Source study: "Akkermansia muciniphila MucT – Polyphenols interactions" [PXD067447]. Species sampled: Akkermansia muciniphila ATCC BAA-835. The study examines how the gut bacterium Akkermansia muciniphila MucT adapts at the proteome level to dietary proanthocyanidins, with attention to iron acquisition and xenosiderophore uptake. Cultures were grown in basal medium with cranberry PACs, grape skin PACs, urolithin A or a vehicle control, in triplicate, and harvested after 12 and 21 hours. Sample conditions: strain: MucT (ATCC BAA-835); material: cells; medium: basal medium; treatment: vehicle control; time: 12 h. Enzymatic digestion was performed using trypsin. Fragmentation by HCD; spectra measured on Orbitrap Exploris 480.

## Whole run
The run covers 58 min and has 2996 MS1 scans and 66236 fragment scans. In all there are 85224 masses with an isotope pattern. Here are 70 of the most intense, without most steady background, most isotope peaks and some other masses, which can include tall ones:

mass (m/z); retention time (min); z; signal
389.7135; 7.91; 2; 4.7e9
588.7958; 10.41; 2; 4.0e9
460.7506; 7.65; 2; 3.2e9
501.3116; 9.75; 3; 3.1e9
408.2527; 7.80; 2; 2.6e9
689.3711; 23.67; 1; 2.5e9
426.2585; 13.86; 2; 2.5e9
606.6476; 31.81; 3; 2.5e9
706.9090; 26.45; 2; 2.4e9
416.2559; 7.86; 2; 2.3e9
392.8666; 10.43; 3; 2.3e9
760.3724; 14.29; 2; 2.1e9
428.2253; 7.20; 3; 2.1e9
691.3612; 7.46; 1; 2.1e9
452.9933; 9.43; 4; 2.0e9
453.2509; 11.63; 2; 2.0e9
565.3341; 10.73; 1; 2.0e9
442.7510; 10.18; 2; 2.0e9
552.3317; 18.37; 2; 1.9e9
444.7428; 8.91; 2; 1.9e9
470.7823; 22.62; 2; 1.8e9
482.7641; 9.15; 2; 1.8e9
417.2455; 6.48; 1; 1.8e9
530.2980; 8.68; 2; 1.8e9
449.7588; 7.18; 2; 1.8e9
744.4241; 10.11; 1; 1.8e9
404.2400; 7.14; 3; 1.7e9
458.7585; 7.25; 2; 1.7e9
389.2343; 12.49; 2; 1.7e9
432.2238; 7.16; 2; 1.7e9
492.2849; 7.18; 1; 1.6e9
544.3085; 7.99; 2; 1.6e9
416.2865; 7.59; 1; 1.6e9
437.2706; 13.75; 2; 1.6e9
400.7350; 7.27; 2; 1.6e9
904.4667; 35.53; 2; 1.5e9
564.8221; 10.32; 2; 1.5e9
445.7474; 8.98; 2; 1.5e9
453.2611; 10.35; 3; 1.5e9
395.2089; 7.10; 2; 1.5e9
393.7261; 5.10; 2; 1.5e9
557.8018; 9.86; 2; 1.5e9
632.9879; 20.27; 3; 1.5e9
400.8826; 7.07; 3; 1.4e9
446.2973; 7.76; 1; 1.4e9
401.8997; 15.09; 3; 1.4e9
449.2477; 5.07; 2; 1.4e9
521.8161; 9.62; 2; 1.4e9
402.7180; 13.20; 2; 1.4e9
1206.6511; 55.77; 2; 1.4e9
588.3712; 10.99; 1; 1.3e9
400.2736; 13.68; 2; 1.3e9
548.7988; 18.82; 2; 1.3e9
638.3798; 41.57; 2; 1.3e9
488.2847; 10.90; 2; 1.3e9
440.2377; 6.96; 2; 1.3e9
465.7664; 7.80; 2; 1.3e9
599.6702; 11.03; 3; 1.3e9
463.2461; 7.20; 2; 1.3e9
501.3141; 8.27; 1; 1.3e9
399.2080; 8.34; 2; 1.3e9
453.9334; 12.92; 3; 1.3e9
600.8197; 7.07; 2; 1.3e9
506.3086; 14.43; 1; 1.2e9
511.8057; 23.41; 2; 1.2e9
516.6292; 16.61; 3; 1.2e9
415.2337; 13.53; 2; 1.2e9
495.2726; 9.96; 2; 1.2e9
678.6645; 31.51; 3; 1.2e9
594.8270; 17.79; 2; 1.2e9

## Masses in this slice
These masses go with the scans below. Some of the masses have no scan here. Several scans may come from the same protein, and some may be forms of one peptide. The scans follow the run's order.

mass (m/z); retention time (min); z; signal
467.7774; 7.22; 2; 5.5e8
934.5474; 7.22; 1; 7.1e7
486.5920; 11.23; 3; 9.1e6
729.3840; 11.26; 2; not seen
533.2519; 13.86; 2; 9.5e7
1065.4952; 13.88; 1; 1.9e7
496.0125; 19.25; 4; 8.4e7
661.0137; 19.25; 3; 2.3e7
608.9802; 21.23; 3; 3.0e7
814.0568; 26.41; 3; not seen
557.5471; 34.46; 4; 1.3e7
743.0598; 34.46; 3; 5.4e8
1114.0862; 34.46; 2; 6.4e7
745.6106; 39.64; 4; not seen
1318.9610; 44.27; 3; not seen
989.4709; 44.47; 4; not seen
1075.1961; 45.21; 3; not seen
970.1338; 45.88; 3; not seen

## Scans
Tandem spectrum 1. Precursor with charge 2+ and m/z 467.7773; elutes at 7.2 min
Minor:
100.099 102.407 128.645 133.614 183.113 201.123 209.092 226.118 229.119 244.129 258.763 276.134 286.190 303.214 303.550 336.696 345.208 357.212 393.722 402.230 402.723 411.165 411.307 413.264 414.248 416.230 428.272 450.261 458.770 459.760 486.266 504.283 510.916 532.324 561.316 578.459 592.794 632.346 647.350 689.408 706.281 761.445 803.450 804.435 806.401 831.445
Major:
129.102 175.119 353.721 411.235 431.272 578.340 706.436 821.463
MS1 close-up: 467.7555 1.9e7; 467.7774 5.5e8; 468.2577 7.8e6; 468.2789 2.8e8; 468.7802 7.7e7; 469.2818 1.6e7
Peaks accounted for: y1 +R (175.12); y2 +K (303.21); y3 +Q (431.27); y4 +F (578.34); y5 +K (706.44); y5++ (353.72); y6 +D (821.46); y6++ (411.24); b2 +ID (229.12); b3 +K (357.21); b4 +F (504.28); b5 +Q (632.35); y2-NH3 (286.19); y3-H2O (413.26); y3-NH3 (414.25); y4-NH3 (561.32); y5-NH3 (689.41); y5-NH3++ (345.21); y6-H2O (803.45); y6-NH3 (804.44); y6-H2O++ (402.23); y6-NH3++ (402.72); b4-H2O (486.27); b4-NH3++ (244.13); a2 (201.12); precursor-H2O++ (458.77); int. FQ (276.13); int. KFQK (532.32)
Suggested sequence: IDKFQKR [99%]
From: 50S ribosomal protein L31 (Amuc_1430, B2UKX9)

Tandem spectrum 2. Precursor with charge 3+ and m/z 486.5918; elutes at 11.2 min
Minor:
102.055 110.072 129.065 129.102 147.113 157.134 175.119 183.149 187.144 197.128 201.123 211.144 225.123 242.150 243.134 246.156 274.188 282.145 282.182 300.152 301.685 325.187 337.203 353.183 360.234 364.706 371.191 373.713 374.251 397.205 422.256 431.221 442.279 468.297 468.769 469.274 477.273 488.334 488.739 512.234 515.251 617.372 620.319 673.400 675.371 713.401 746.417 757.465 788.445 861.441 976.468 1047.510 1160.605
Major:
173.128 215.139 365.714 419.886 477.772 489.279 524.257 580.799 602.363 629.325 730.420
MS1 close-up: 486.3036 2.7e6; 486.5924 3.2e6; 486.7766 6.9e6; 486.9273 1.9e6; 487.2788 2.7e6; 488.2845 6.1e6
Peaks accounted for: y1 +R (175.12); y3 +GK (360.23); y4 +K (488.33); y5 +E (617.37); y6 +E (746.42); y6++ (373.71); y7 +D (861.44); y7++ (431.22); y8 +D (976.47); y8++ (488.74); y9 +A (1047.51); y9++ (524.26); y10++ +L (580.80); y11++ +P (629.33); y11+++ (419.89); b2 +SL (201.12); y6-H2O++ (364.71); y9-H2O++ (515.25); y11-H2O++ (620.32); a2 (173.13); int. PLA (282.18); int. PLAD (397.21); int. PLADD (512.23); E immonium (102.06)
Suggested sequence: SLPLADDEEKGKR [99%]
From: Acyltransferase 3 domain-containing protein (Amuc_1390, B2UKU1)

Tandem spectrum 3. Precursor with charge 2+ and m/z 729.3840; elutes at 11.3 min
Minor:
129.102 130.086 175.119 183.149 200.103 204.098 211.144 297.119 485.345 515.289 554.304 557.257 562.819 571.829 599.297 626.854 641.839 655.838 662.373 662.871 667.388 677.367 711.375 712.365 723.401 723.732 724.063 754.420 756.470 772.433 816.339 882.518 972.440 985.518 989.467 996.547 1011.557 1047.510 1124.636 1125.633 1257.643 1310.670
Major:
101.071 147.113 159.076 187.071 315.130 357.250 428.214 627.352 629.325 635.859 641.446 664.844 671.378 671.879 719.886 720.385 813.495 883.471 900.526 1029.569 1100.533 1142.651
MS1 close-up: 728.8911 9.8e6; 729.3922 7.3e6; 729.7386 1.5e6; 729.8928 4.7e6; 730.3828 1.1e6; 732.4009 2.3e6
The same neutral mass as scan 2, in a different charge state and at about the same time. Shared peaks include scan 2's y1, y9 and y11++.
Peaks accounted for: y1 +R (175.12); y9 (1047.51); y11 +PL (1257.64); y11++ (629.33); precursor-H2O++ (720.39)
Suggested sequence: SLPLADDEEKGKR [90%]
From: Acyltransferase 3 domain-containing protein (Amuc_1390, B2UKU1)

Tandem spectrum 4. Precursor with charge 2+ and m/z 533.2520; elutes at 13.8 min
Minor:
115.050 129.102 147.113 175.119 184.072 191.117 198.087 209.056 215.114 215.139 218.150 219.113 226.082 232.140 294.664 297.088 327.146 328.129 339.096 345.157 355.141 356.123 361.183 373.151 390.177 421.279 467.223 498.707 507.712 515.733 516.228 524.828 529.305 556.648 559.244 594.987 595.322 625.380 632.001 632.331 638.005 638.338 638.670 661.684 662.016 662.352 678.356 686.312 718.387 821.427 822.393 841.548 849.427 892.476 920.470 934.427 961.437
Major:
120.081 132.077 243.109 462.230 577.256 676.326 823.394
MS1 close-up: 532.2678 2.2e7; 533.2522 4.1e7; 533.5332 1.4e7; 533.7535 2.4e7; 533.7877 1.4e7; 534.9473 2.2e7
Peaks accounted for: y1 +R (175.12); y2 +G (232.14); y3 +E (361.18); y4 +T (462.23); y5 +D (577.26); y6 +V (676.33); y7 +F (823.39); b2 +NQ (243.11); b3 +F (390.18); y5-H2O (559.24); y8-NH3 (934.43); y8-H2O++ (467.22); b2-NH3 (226.08); b3-NH3 (373.15); a2 (215.11); F immonium (120.08)
Suggested sequence: NQFVDTEGR [99%]
From: 50S ribosomal protein L31 (Amuc_1430, B2UKX9)

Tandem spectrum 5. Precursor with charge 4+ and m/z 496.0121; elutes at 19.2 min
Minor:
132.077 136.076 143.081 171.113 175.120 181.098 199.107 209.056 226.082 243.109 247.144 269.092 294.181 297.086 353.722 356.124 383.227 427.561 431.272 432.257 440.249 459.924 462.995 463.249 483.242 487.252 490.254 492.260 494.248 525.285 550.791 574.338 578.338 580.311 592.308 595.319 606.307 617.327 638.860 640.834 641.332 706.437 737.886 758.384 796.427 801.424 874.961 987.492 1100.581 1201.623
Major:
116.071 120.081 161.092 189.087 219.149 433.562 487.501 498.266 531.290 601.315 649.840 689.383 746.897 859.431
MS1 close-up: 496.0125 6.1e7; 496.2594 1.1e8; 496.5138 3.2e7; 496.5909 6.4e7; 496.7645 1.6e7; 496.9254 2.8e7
Against scan 1, the neutral mass is about 1046.48 Da heavier. The peaks in common include that scan's y1, y3, y4, y5 and y5++.
Peaks accounted for: y1 +R (175.12); y3 +QK (431.27); y4 +F (578.34); y5 +K (706.44); y5++ (353.72); y9++ (574.34); y9+++ (383.23); y10++ +E (638.86); y11++ +T (689.38); y11+++ (459.92); y12++ +D (746.90); y12+++ (498.27); y13++ +V (796.43); y13+++ (531.29); y14+++ +F (580.31); b2 +NQ (243.11); y12-H2O++ (737.89); b2-NH3 (226.08); F immonium (120.08)
Suggested sequence: NQFVDTEGRIDKFQKR [99%]
From: 50S ribosomal protein L31 (Amuc_1430, B2UKX9)
Further peaks fit a co-eluting peptide: STPTLQTYYREK, 3+, precursor 496.26. Ions: b2 (189.09); y3 (432.26); y4 (595.32); y5 (758.38); y6 (859.43); y7 (987.49); y9 (1201.62)

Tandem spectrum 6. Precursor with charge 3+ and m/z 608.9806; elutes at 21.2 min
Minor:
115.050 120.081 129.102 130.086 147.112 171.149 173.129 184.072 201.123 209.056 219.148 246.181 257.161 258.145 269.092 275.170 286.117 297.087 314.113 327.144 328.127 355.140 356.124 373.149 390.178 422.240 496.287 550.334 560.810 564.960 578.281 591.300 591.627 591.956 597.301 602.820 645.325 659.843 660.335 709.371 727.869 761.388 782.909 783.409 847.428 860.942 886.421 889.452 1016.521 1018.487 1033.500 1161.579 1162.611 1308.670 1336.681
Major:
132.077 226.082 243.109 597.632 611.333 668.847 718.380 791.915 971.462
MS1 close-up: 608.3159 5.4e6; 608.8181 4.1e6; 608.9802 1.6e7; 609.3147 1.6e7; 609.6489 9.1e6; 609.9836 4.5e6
Compared with scan 5, the neutral mass is about 156.10 Da lighter. Recurring here: scan 5's b2. Moved by the same mass, divided by the ion's charge: scan 5's y3 to 275.17 (y2 here), y4 to 422.24 (y3 here), y5 to 550.33 (y4 here), y9++ to 496.29 (y8++ here), y10++ to 560.81 (y9++ here).
Peaks accounted for: y1 +K (147.11); y2 +Q (275.17); y3 +F (422.24); y4 +K (550.33); y8++ (496.29); y9++ +E (560.81); y10++ +T (611.33); y11 +D (1336.68); y11++ (668.85); y12++ +V (718.38); y13++ +F (791.92); b2 +NQ (243.11); b3 +F (390.18); y1-H2O (129.10); y1-NH3 (130.09); y2-H2O (257.16); y2-NH3 (258.15); y10-NH3++ (602.82); y11-H2O++ (659.84); y11-NH3++ (660.34); y12-H2O++ (709.37); y13-H2O++ (782.91); y13-NH3++ (783.41); y14-NH3++ (847.43); b2-NH3 (226.08); b3-NH3 (373.15); F immonium (120.08)
Suggested sequence: NQFVDTEGRIDKFQK [99%]
From: 50S ribosomal protein L31 (Amuc_1430, B2UKX9)

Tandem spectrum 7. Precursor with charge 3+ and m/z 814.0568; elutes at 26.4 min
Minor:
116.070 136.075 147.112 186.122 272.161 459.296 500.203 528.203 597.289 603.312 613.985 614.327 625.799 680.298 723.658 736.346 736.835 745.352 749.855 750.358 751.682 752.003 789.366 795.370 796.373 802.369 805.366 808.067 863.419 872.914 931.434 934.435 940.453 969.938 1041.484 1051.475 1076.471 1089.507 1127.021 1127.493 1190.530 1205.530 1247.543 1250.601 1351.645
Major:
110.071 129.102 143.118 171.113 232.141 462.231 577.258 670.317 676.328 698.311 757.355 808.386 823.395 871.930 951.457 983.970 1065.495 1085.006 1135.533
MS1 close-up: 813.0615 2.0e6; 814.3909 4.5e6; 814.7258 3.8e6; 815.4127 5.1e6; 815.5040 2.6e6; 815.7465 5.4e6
Relative to scan 4, the neutral mass is about 1374.66 Da heavier. Shared peaks include that scan's y2, y4, y5, y6 and y7.
Peaks accounted for: y2 +GR (232.14); y4 +TE (462.23); y5 +D (577.26); y6 +V (676.33); y7 +F (823.40); y8 +Q (951.46); y9 +N (1065.50); y10++ +K (597.29); y11 +G (1250.60); y11++ (625.80); y12 +T (1351.65); y13++ +F (749.86); y15++ +PF (871.93); y16++ +H (940.45); y17++ +S (983.97); y18++ +D (1041.48); y19++ +S (1085.01); y20++ +T (1135.53); y20+++ (757.36); b2 +GI (171.11); b3 +T (272.16); b7 (698.31); b8 +P (795.37); b10 +FF (1089.51); b11 +T (1190.53); b14++ +GKN (745.35); y8-NH3 (934.44); y15-NH3++ (863.42); y16-H2O++ (931.43); y19-NH3++ (1076.47); y20-NH3++ (1127.02); b7-H2O (680.30); b14-H2O++ (736.35); b14-NH3++ (736.84); a2 (143.12); a7 (670.32); precursor-H2O+++ (808.07); precursor-NH3+++ (808.39); int. GK (186.12); H immonium (110.07); y13++ iso1 (750.36)
Suggested sequence: GITSDSHPFFTGKNQFVDTEGR [99%]
From: 50S ribosomal protein L31 (Amuc_1430, B2UKX9)

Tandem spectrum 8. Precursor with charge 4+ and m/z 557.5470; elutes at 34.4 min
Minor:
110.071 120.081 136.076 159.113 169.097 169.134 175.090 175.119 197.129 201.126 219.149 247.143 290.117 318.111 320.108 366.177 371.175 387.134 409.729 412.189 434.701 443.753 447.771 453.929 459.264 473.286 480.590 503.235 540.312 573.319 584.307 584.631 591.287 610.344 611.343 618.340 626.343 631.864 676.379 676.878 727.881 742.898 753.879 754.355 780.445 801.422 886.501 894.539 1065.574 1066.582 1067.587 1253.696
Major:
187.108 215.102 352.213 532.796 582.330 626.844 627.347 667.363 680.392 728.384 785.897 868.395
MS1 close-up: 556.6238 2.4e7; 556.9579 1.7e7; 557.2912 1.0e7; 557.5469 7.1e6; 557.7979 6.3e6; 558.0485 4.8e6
Peaks accounted for: y1 +R (175.12); y6++ (352.21); y7++ +D (409.73); y8++ +V (459.26); y9++ +F (532.80); y10++ +V (582.33); y11++ +V (631.86); y12++ +P (680.39); y12+++ (453.93); b3 +DIH (366.18); b5 +PQ (591.29); b6 +Y (754.36); b7 +N (868.40); b7++ (434.70); y7-NH3 (801.42); b13-H2O++ (753.88); a2 (201.13); int. PV-CO (169.13); int. PV (197.13); int. VF-CO (219.15); int. VF (247.14); H immonium (110.07); F immonium (120.08); Y immonium (136.08)
Suggested sequence: DIHPQYNPVVFVDITTGRR [99%]
From: 50S ribosomal protein L31 (Amuc_1430, B2UKX9)
Further peaks fit a co-eluting peptide: VDCVSVGDLLGHAVQR, 3+, precursor 556.62. Ions: b2 (215.10); b3 (318.11); y4 (473.29); y5 (610.34); y6 (667.36); y7 (780.45); y10 (1065.57)

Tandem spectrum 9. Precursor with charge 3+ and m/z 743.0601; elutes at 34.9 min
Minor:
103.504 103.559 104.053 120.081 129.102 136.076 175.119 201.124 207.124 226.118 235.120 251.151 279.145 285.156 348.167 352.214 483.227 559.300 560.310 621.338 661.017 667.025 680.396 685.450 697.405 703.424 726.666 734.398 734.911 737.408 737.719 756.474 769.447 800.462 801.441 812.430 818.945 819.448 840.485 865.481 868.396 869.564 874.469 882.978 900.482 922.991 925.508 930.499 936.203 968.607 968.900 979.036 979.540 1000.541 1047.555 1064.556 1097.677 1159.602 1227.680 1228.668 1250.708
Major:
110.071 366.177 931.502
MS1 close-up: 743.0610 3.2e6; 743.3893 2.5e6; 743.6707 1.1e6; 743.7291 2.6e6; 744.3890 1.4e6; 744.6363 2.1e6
Same neutral mass as scan 8, in a different charge state. The peaks in common include scan 8's b3, b7, y1, y6++ and y12++.
Peaks accounted for: y1 +R (175.12); y6 (703.42); y6++ (352.21); y12++ (680.40); y13++ +N (737.41); y14++ +Y (818.95); y15++ +Q (882.98); y16++ +P (931.50); y16+++ (621.34); y17+++ +H (667.03); b3 +DIH (366.18); b7 (868.40); b8++ +P (483.23); y8-NH3 (900.48); y9-NH3 (1047.56); y15-NH3++ (874.47); y16-NH3++ (922.99); b3-H2O (348.17); a2 (201.12); int. HP-CO (207.12); int. PQ (226.12); int. HP (235.12); int. IH (251.15); H immonium (110.07); F immonium (120.08); Y immonium (136.08); y14++ iso1 (819.45)
Suggested sequence: DIHPQYNPVVFVDITTGRR [90%]
From: 50S ribosomal protein L31 (Amuc_1430, B2UKX9)

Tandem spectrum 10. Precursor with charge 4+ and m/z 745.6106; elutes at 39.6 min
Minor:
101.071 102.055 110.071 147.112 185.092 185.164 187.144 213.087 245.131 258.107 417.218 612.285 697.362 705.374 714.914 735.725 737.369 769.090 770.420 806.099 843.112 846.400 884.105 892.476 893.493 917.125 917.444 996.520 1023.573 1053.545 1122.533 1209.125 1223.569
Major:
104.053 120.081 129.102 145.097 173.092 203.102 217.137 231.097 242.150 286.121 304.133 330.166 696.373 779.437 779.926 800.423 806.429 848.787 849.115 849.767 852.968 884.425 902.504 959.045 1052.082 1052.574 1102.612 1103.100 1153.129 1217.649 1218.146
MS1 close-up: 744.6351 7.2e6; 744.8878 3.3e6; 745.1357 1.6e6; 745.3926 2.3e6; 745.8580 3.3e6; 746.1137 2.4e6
Peaks accounted for: y1 +K (147.11); y6 (696.37); y7++ +H (417.22); y10 +SDS (1122.53); y11 +T (1223.57); y11++ (612.29); y23+++ (846.40); y24+++ +I (884.11); y25+++ +V (917.13); b2 +TE (231.10); b3 +V (330.17); y1-H2O (129.10); b2-H2O (213.09); a2 (203.10); E immonium (102.06); H immonium (110.07); F immonium (120.08)
Suggested sequence: TEVIDGVEHFVVSC(pam)GITSDSHPFFTGK [30%]
From: 50S ribosomal protein L31 (Amuc_1430, B2UKX9), if the peptide is right

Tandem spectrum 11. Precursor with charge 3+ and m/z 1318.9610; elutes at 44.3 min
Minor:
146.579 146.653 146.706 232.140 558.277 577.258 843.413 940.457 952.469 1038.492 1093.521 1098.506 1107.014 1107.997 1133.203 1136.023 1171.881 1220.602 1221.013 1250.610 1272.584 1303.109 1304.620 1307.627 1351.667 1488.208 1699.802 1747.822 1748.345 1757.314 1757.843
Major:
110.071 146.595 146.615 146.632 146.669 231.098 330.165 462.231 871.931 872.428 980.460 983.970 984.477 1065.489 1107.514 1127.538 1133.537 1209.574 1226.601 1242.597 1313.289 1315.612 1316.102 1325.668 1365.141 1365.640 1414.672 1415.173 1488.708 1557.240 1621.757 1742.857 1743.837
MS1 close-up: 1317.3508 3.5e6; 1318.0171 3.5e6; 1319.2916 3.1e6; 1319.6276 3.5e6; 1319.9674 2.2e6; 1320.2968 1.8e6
Relative to scan 7, this peptide measures about 1514.71 Da heavier. Shared peaks include that scan's y4, y5, y9, y11, y12, y15++, y16++ and y17++.
Peaks accounted for: y2 +GR (232.14); y4 +TE (462.23); y5 +D (577.26); y9 (1065.49); y11 +GK (1250.61); y12 +T (1351.67); y15 +PFF (1742.86); y15++ (871.93); y16++ +H (940.46); y17++ +S (983.97); y22++ (1220.60); y24++ +SC (1315.61); y25++ +V (1365.14); y26++ +V (1414.67); y27++ +F (1488.21); b2 +TE (231.10); b3 +V (330.17); b5 +ID (558.28); b8 +GVE (843.41); b9 +H (980.46); b10 +F (1127.54); b11 +V (1226.60); b12 +V (1325.67); b20++ (1038.49); b21++ +H (1107.01); y32-H2O++ (1747.82); a9 (952.47); precursor-NH3+++ (1313.29); H immonium (110.07); y15++ iso1 (872.43); y17++ iso1 (984.48); b21++ iso1 (1107.51); y25++ iso1 (1365.64); y26++ iso1 (1415.17)
Suggested sequence: TEVIDGVEHFVVSCGITSDSHPFFTGKNQFVDTEGR [99%]
From: 50S ribosomal protein L31 (Amuc_1430, B2UKX9)

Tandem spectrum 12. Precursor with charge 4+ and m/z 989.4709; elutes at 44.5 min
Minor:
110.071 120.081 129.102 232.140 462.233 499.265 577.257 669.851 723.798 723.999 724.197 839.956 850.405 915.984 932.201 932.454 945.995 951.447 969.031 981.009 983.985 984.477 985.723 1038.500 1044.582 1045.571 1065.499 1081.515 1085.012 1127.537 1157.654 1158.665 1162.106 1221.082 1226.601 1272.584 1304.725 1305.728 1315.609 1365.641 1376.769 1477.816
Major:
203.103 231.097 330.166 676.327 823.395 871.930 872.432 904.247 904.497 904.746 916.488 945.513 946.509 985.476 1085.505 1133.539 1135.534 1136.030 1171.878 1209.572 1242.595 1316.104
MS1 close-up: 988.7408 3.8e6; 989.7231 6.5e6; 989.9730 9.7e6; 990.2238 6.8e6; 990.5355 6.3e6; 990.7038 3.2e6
The same neutral mass as scan 11, in a different charge state and at about the same time. Recurring here: scan 11's b20++, y2, y4, y5, y9, y15++, y17++ and y24++.
Peaks accounted for: y2 +GR (232.14); y4 +TE (462.23); y5 +D (577.26); y6 +V (676.33); y7 +F (823.40); y8 +Q (951.45); y9 +N (1065.50); y15++ (871.93); y17++ +SH (983.99); y19++ +SD (1085.01); y20++ +T (1135.53); y24++ (1315.61); b2 +TE (231.10); b3 +V (330.17); b10 (1127.54); b11 +V (1226.60); b20++ (1038.50); a2 (203.10); H immonium (110.07); F immonium (120.08); y15++ iso1 (872.43); y19++ iso1 (1085.51); y20++ iso1 (1136.03); y24++ iso1 (1316.10)
Suggested sequence: TEVIDGVEHFVVSCGITSDSHPFFTGKNQFVDTEGR [90%]
From: 50S ribosomal protein L31 (Amuc_1430, B2UKX9)

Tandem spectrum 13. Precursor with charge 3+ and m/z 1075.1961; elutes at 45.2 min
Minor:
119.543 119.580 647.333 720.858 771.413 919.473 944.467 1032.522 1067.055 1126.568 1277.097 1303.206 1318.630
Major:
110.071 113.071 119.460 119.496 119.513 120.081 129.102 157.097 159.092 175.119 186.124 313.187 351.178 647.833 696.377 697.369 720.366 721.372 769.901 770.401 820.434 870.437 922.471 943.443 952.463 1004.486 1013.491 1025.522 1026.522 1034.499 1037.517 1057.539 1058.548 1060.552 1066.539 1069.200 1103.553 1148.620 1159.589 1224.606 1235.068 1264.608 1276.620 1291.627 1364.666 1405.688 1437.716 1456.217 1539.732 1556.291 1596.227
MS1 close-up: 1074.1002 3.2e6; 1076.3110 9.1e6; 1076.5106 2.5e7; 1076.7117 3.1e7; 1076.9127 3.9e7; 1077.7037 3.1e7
Peaks accounted for: y6 (696.38); b3 +SPK (313.19); b3++ (157.10); b13++ (720.37); b14++ +V (769.90); y1-H2O (129.10); y2-H2O (186.12); H immonium (110.07); F immonium (120.08); b14++ iso1 (770.40)
Suggested sequence: SPKTEVIDGVEHFVVSCGITSDSHPFFTGK at M+3 [40%]
From: 50S ribosomal protein L31 (Amuc_1430, B2UKX9), if the peptide is right

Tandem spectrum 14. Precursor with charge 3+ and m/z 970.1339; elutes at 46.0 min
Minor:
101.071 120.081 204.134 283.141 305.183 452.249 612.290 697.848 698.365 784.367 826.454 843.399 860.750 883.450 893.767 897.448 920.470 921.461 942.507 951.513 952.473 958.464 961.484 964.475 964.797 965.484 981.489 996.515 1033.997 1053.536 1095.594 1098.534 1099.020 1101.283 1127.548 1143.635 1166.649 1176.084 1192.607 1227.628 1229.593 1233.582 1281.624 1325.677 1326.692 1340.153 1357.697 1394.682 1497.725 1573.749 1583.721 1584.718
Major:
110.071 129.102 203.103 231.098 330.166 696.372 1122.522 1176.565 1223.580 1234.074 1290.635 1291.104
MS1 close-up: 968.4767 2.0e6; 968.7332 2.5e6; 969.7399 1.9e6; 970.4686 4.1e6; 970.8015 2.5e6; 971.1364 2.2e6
Compared with scan 12, this peptide measures about 1046.47 Da lighter. The peaks in common include scan 12's b2, b3 and b10. Moved by the same mass, divided by the ion's charge: that scan's y20++ to 612.29 (y11++ here).
Peaks accounted for: y2 +GK (204.13); y3 +T (305.18); y4 +F (452.25); y6 +PF (696.37); y8 +SH (920.47); y10 +SD (1122.52); y11 +T (1223.58); y11++ (612.29); y15 (1583.72); y23++ (1233.58); b2 +TE (231.10); b3 +V (330.17); b8 (843.40); b10 +HF (1127.55); b12 +VV (1325.68); y1-H2O (129.10); y24-NH3++ (1281.62); b13-H2O (1394.68); b13-H2O++ (697.85); b14-H2O (1497.73); a2 (203.10); precursor-NH3+++ (964.48); H immonium (110.07); F immonium (120.08); b12 iso1 (1326.69); y15 iso1 (1584.72)
Suggested sequence: TEVIDGVEHFVVSCGITSDSHPFFTGK [99%]
From: 50S ribosomal protein L31 (Amuc_1430, B2UKX9)

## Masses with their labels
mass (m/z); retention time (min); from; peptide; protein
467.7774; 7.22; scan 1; IDKFQKR; 50S ribosomal protein L31 (B2UKX9)
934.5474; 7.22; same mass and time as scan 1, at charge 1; IDKFQKR; 50S ribosomal protein L31 (B2UKX9)
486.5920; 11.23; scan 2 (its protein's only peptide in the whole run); SLPLADDEEKGKR; Acyltransferase 3 domain-containing protein (B2UKU1) (rests on one peptide)
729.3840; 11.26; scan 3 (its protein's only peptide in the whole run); SLPLADDEEKGKR; Acyltransferase 3 domain-containing protein (B2UKU1) (rests on one peptide)
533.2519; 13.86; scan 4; NQFVDTEGR; 50S ribosomal protein L31 (B2UKX9)
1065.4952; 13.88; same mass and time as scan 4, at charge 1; NQFVDTEGR; 50S ribosomal protein L31 (B2UKX9)
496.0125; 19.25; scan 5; NQFVDTEGRIDKFQKR; 50S ribosomal protein L31 (B2UKX9)
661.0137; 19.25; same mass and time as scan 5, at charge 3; NQFVDTEGRIDKFQKR; 50S ribosomal protein L31 (B2UKX9)
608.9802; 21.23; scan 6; NQFVDTEGRIDKFQK; 50S ribosomal protein L31 (B2UKX9)
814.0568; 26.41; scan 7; GITSDSHPFFTGKNQFVDTEGR; 50S ribosomal protein L31 (B2UKX9)
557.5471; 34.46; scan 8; DIHPQYNPVVFVDITTGRR; 50S ribosomal protein L31 (B2UKX9)
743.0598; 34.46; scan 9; DIHPQYNPVVFVDITTGRR; 50S ribosomal protein L31 (B2UKX9)
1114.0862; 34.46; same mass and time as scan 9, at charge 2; DIHPQYNPVVFVDITTGRR; 50S ribosomal protein L31 (B2UKX9)
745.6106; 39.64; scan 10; TEVIDGVEHFVVSC(pam)GITSDSHPFFTGK (only a guess); 50S ribosomal protein L31 (B2UKX9), if the peptide is right
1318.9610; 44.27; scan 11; TEVIDGVEHFVVSCGITSDSHPFFTGKNQFVDTEGR; 50S ribosomal protein L31 (B2UKX9)
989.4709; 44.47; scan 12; TEVIDGVEHFVVSCGITSDSHPFFTGKNQFVDTEGR; 50S ribosomal protein L31 (B2UKX9)
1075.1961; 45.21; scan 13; SPKTEVIDGVEHFVVSCGITSDSHPFFTGK at M+3 (only a guess); 50S ribosomal protein L31 (B2UKX9), if the peptide is right
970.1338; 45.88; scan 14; TEVIDGVEHFVVSCGITSDSHPFFTGK; 50S ribosomal protein L31 (B2UKX9)

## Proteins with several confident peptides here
- Scans 1, 4, 5, 6, 7, 8, 9, 11, 12 and 14: 8 peptides of 50S ribosomal protein L31 (Amuc_1430, B2UKX9). These scans cover residues 22-40 and 52-94 of its 109 residues. Scans 10 and 13 may belong here too.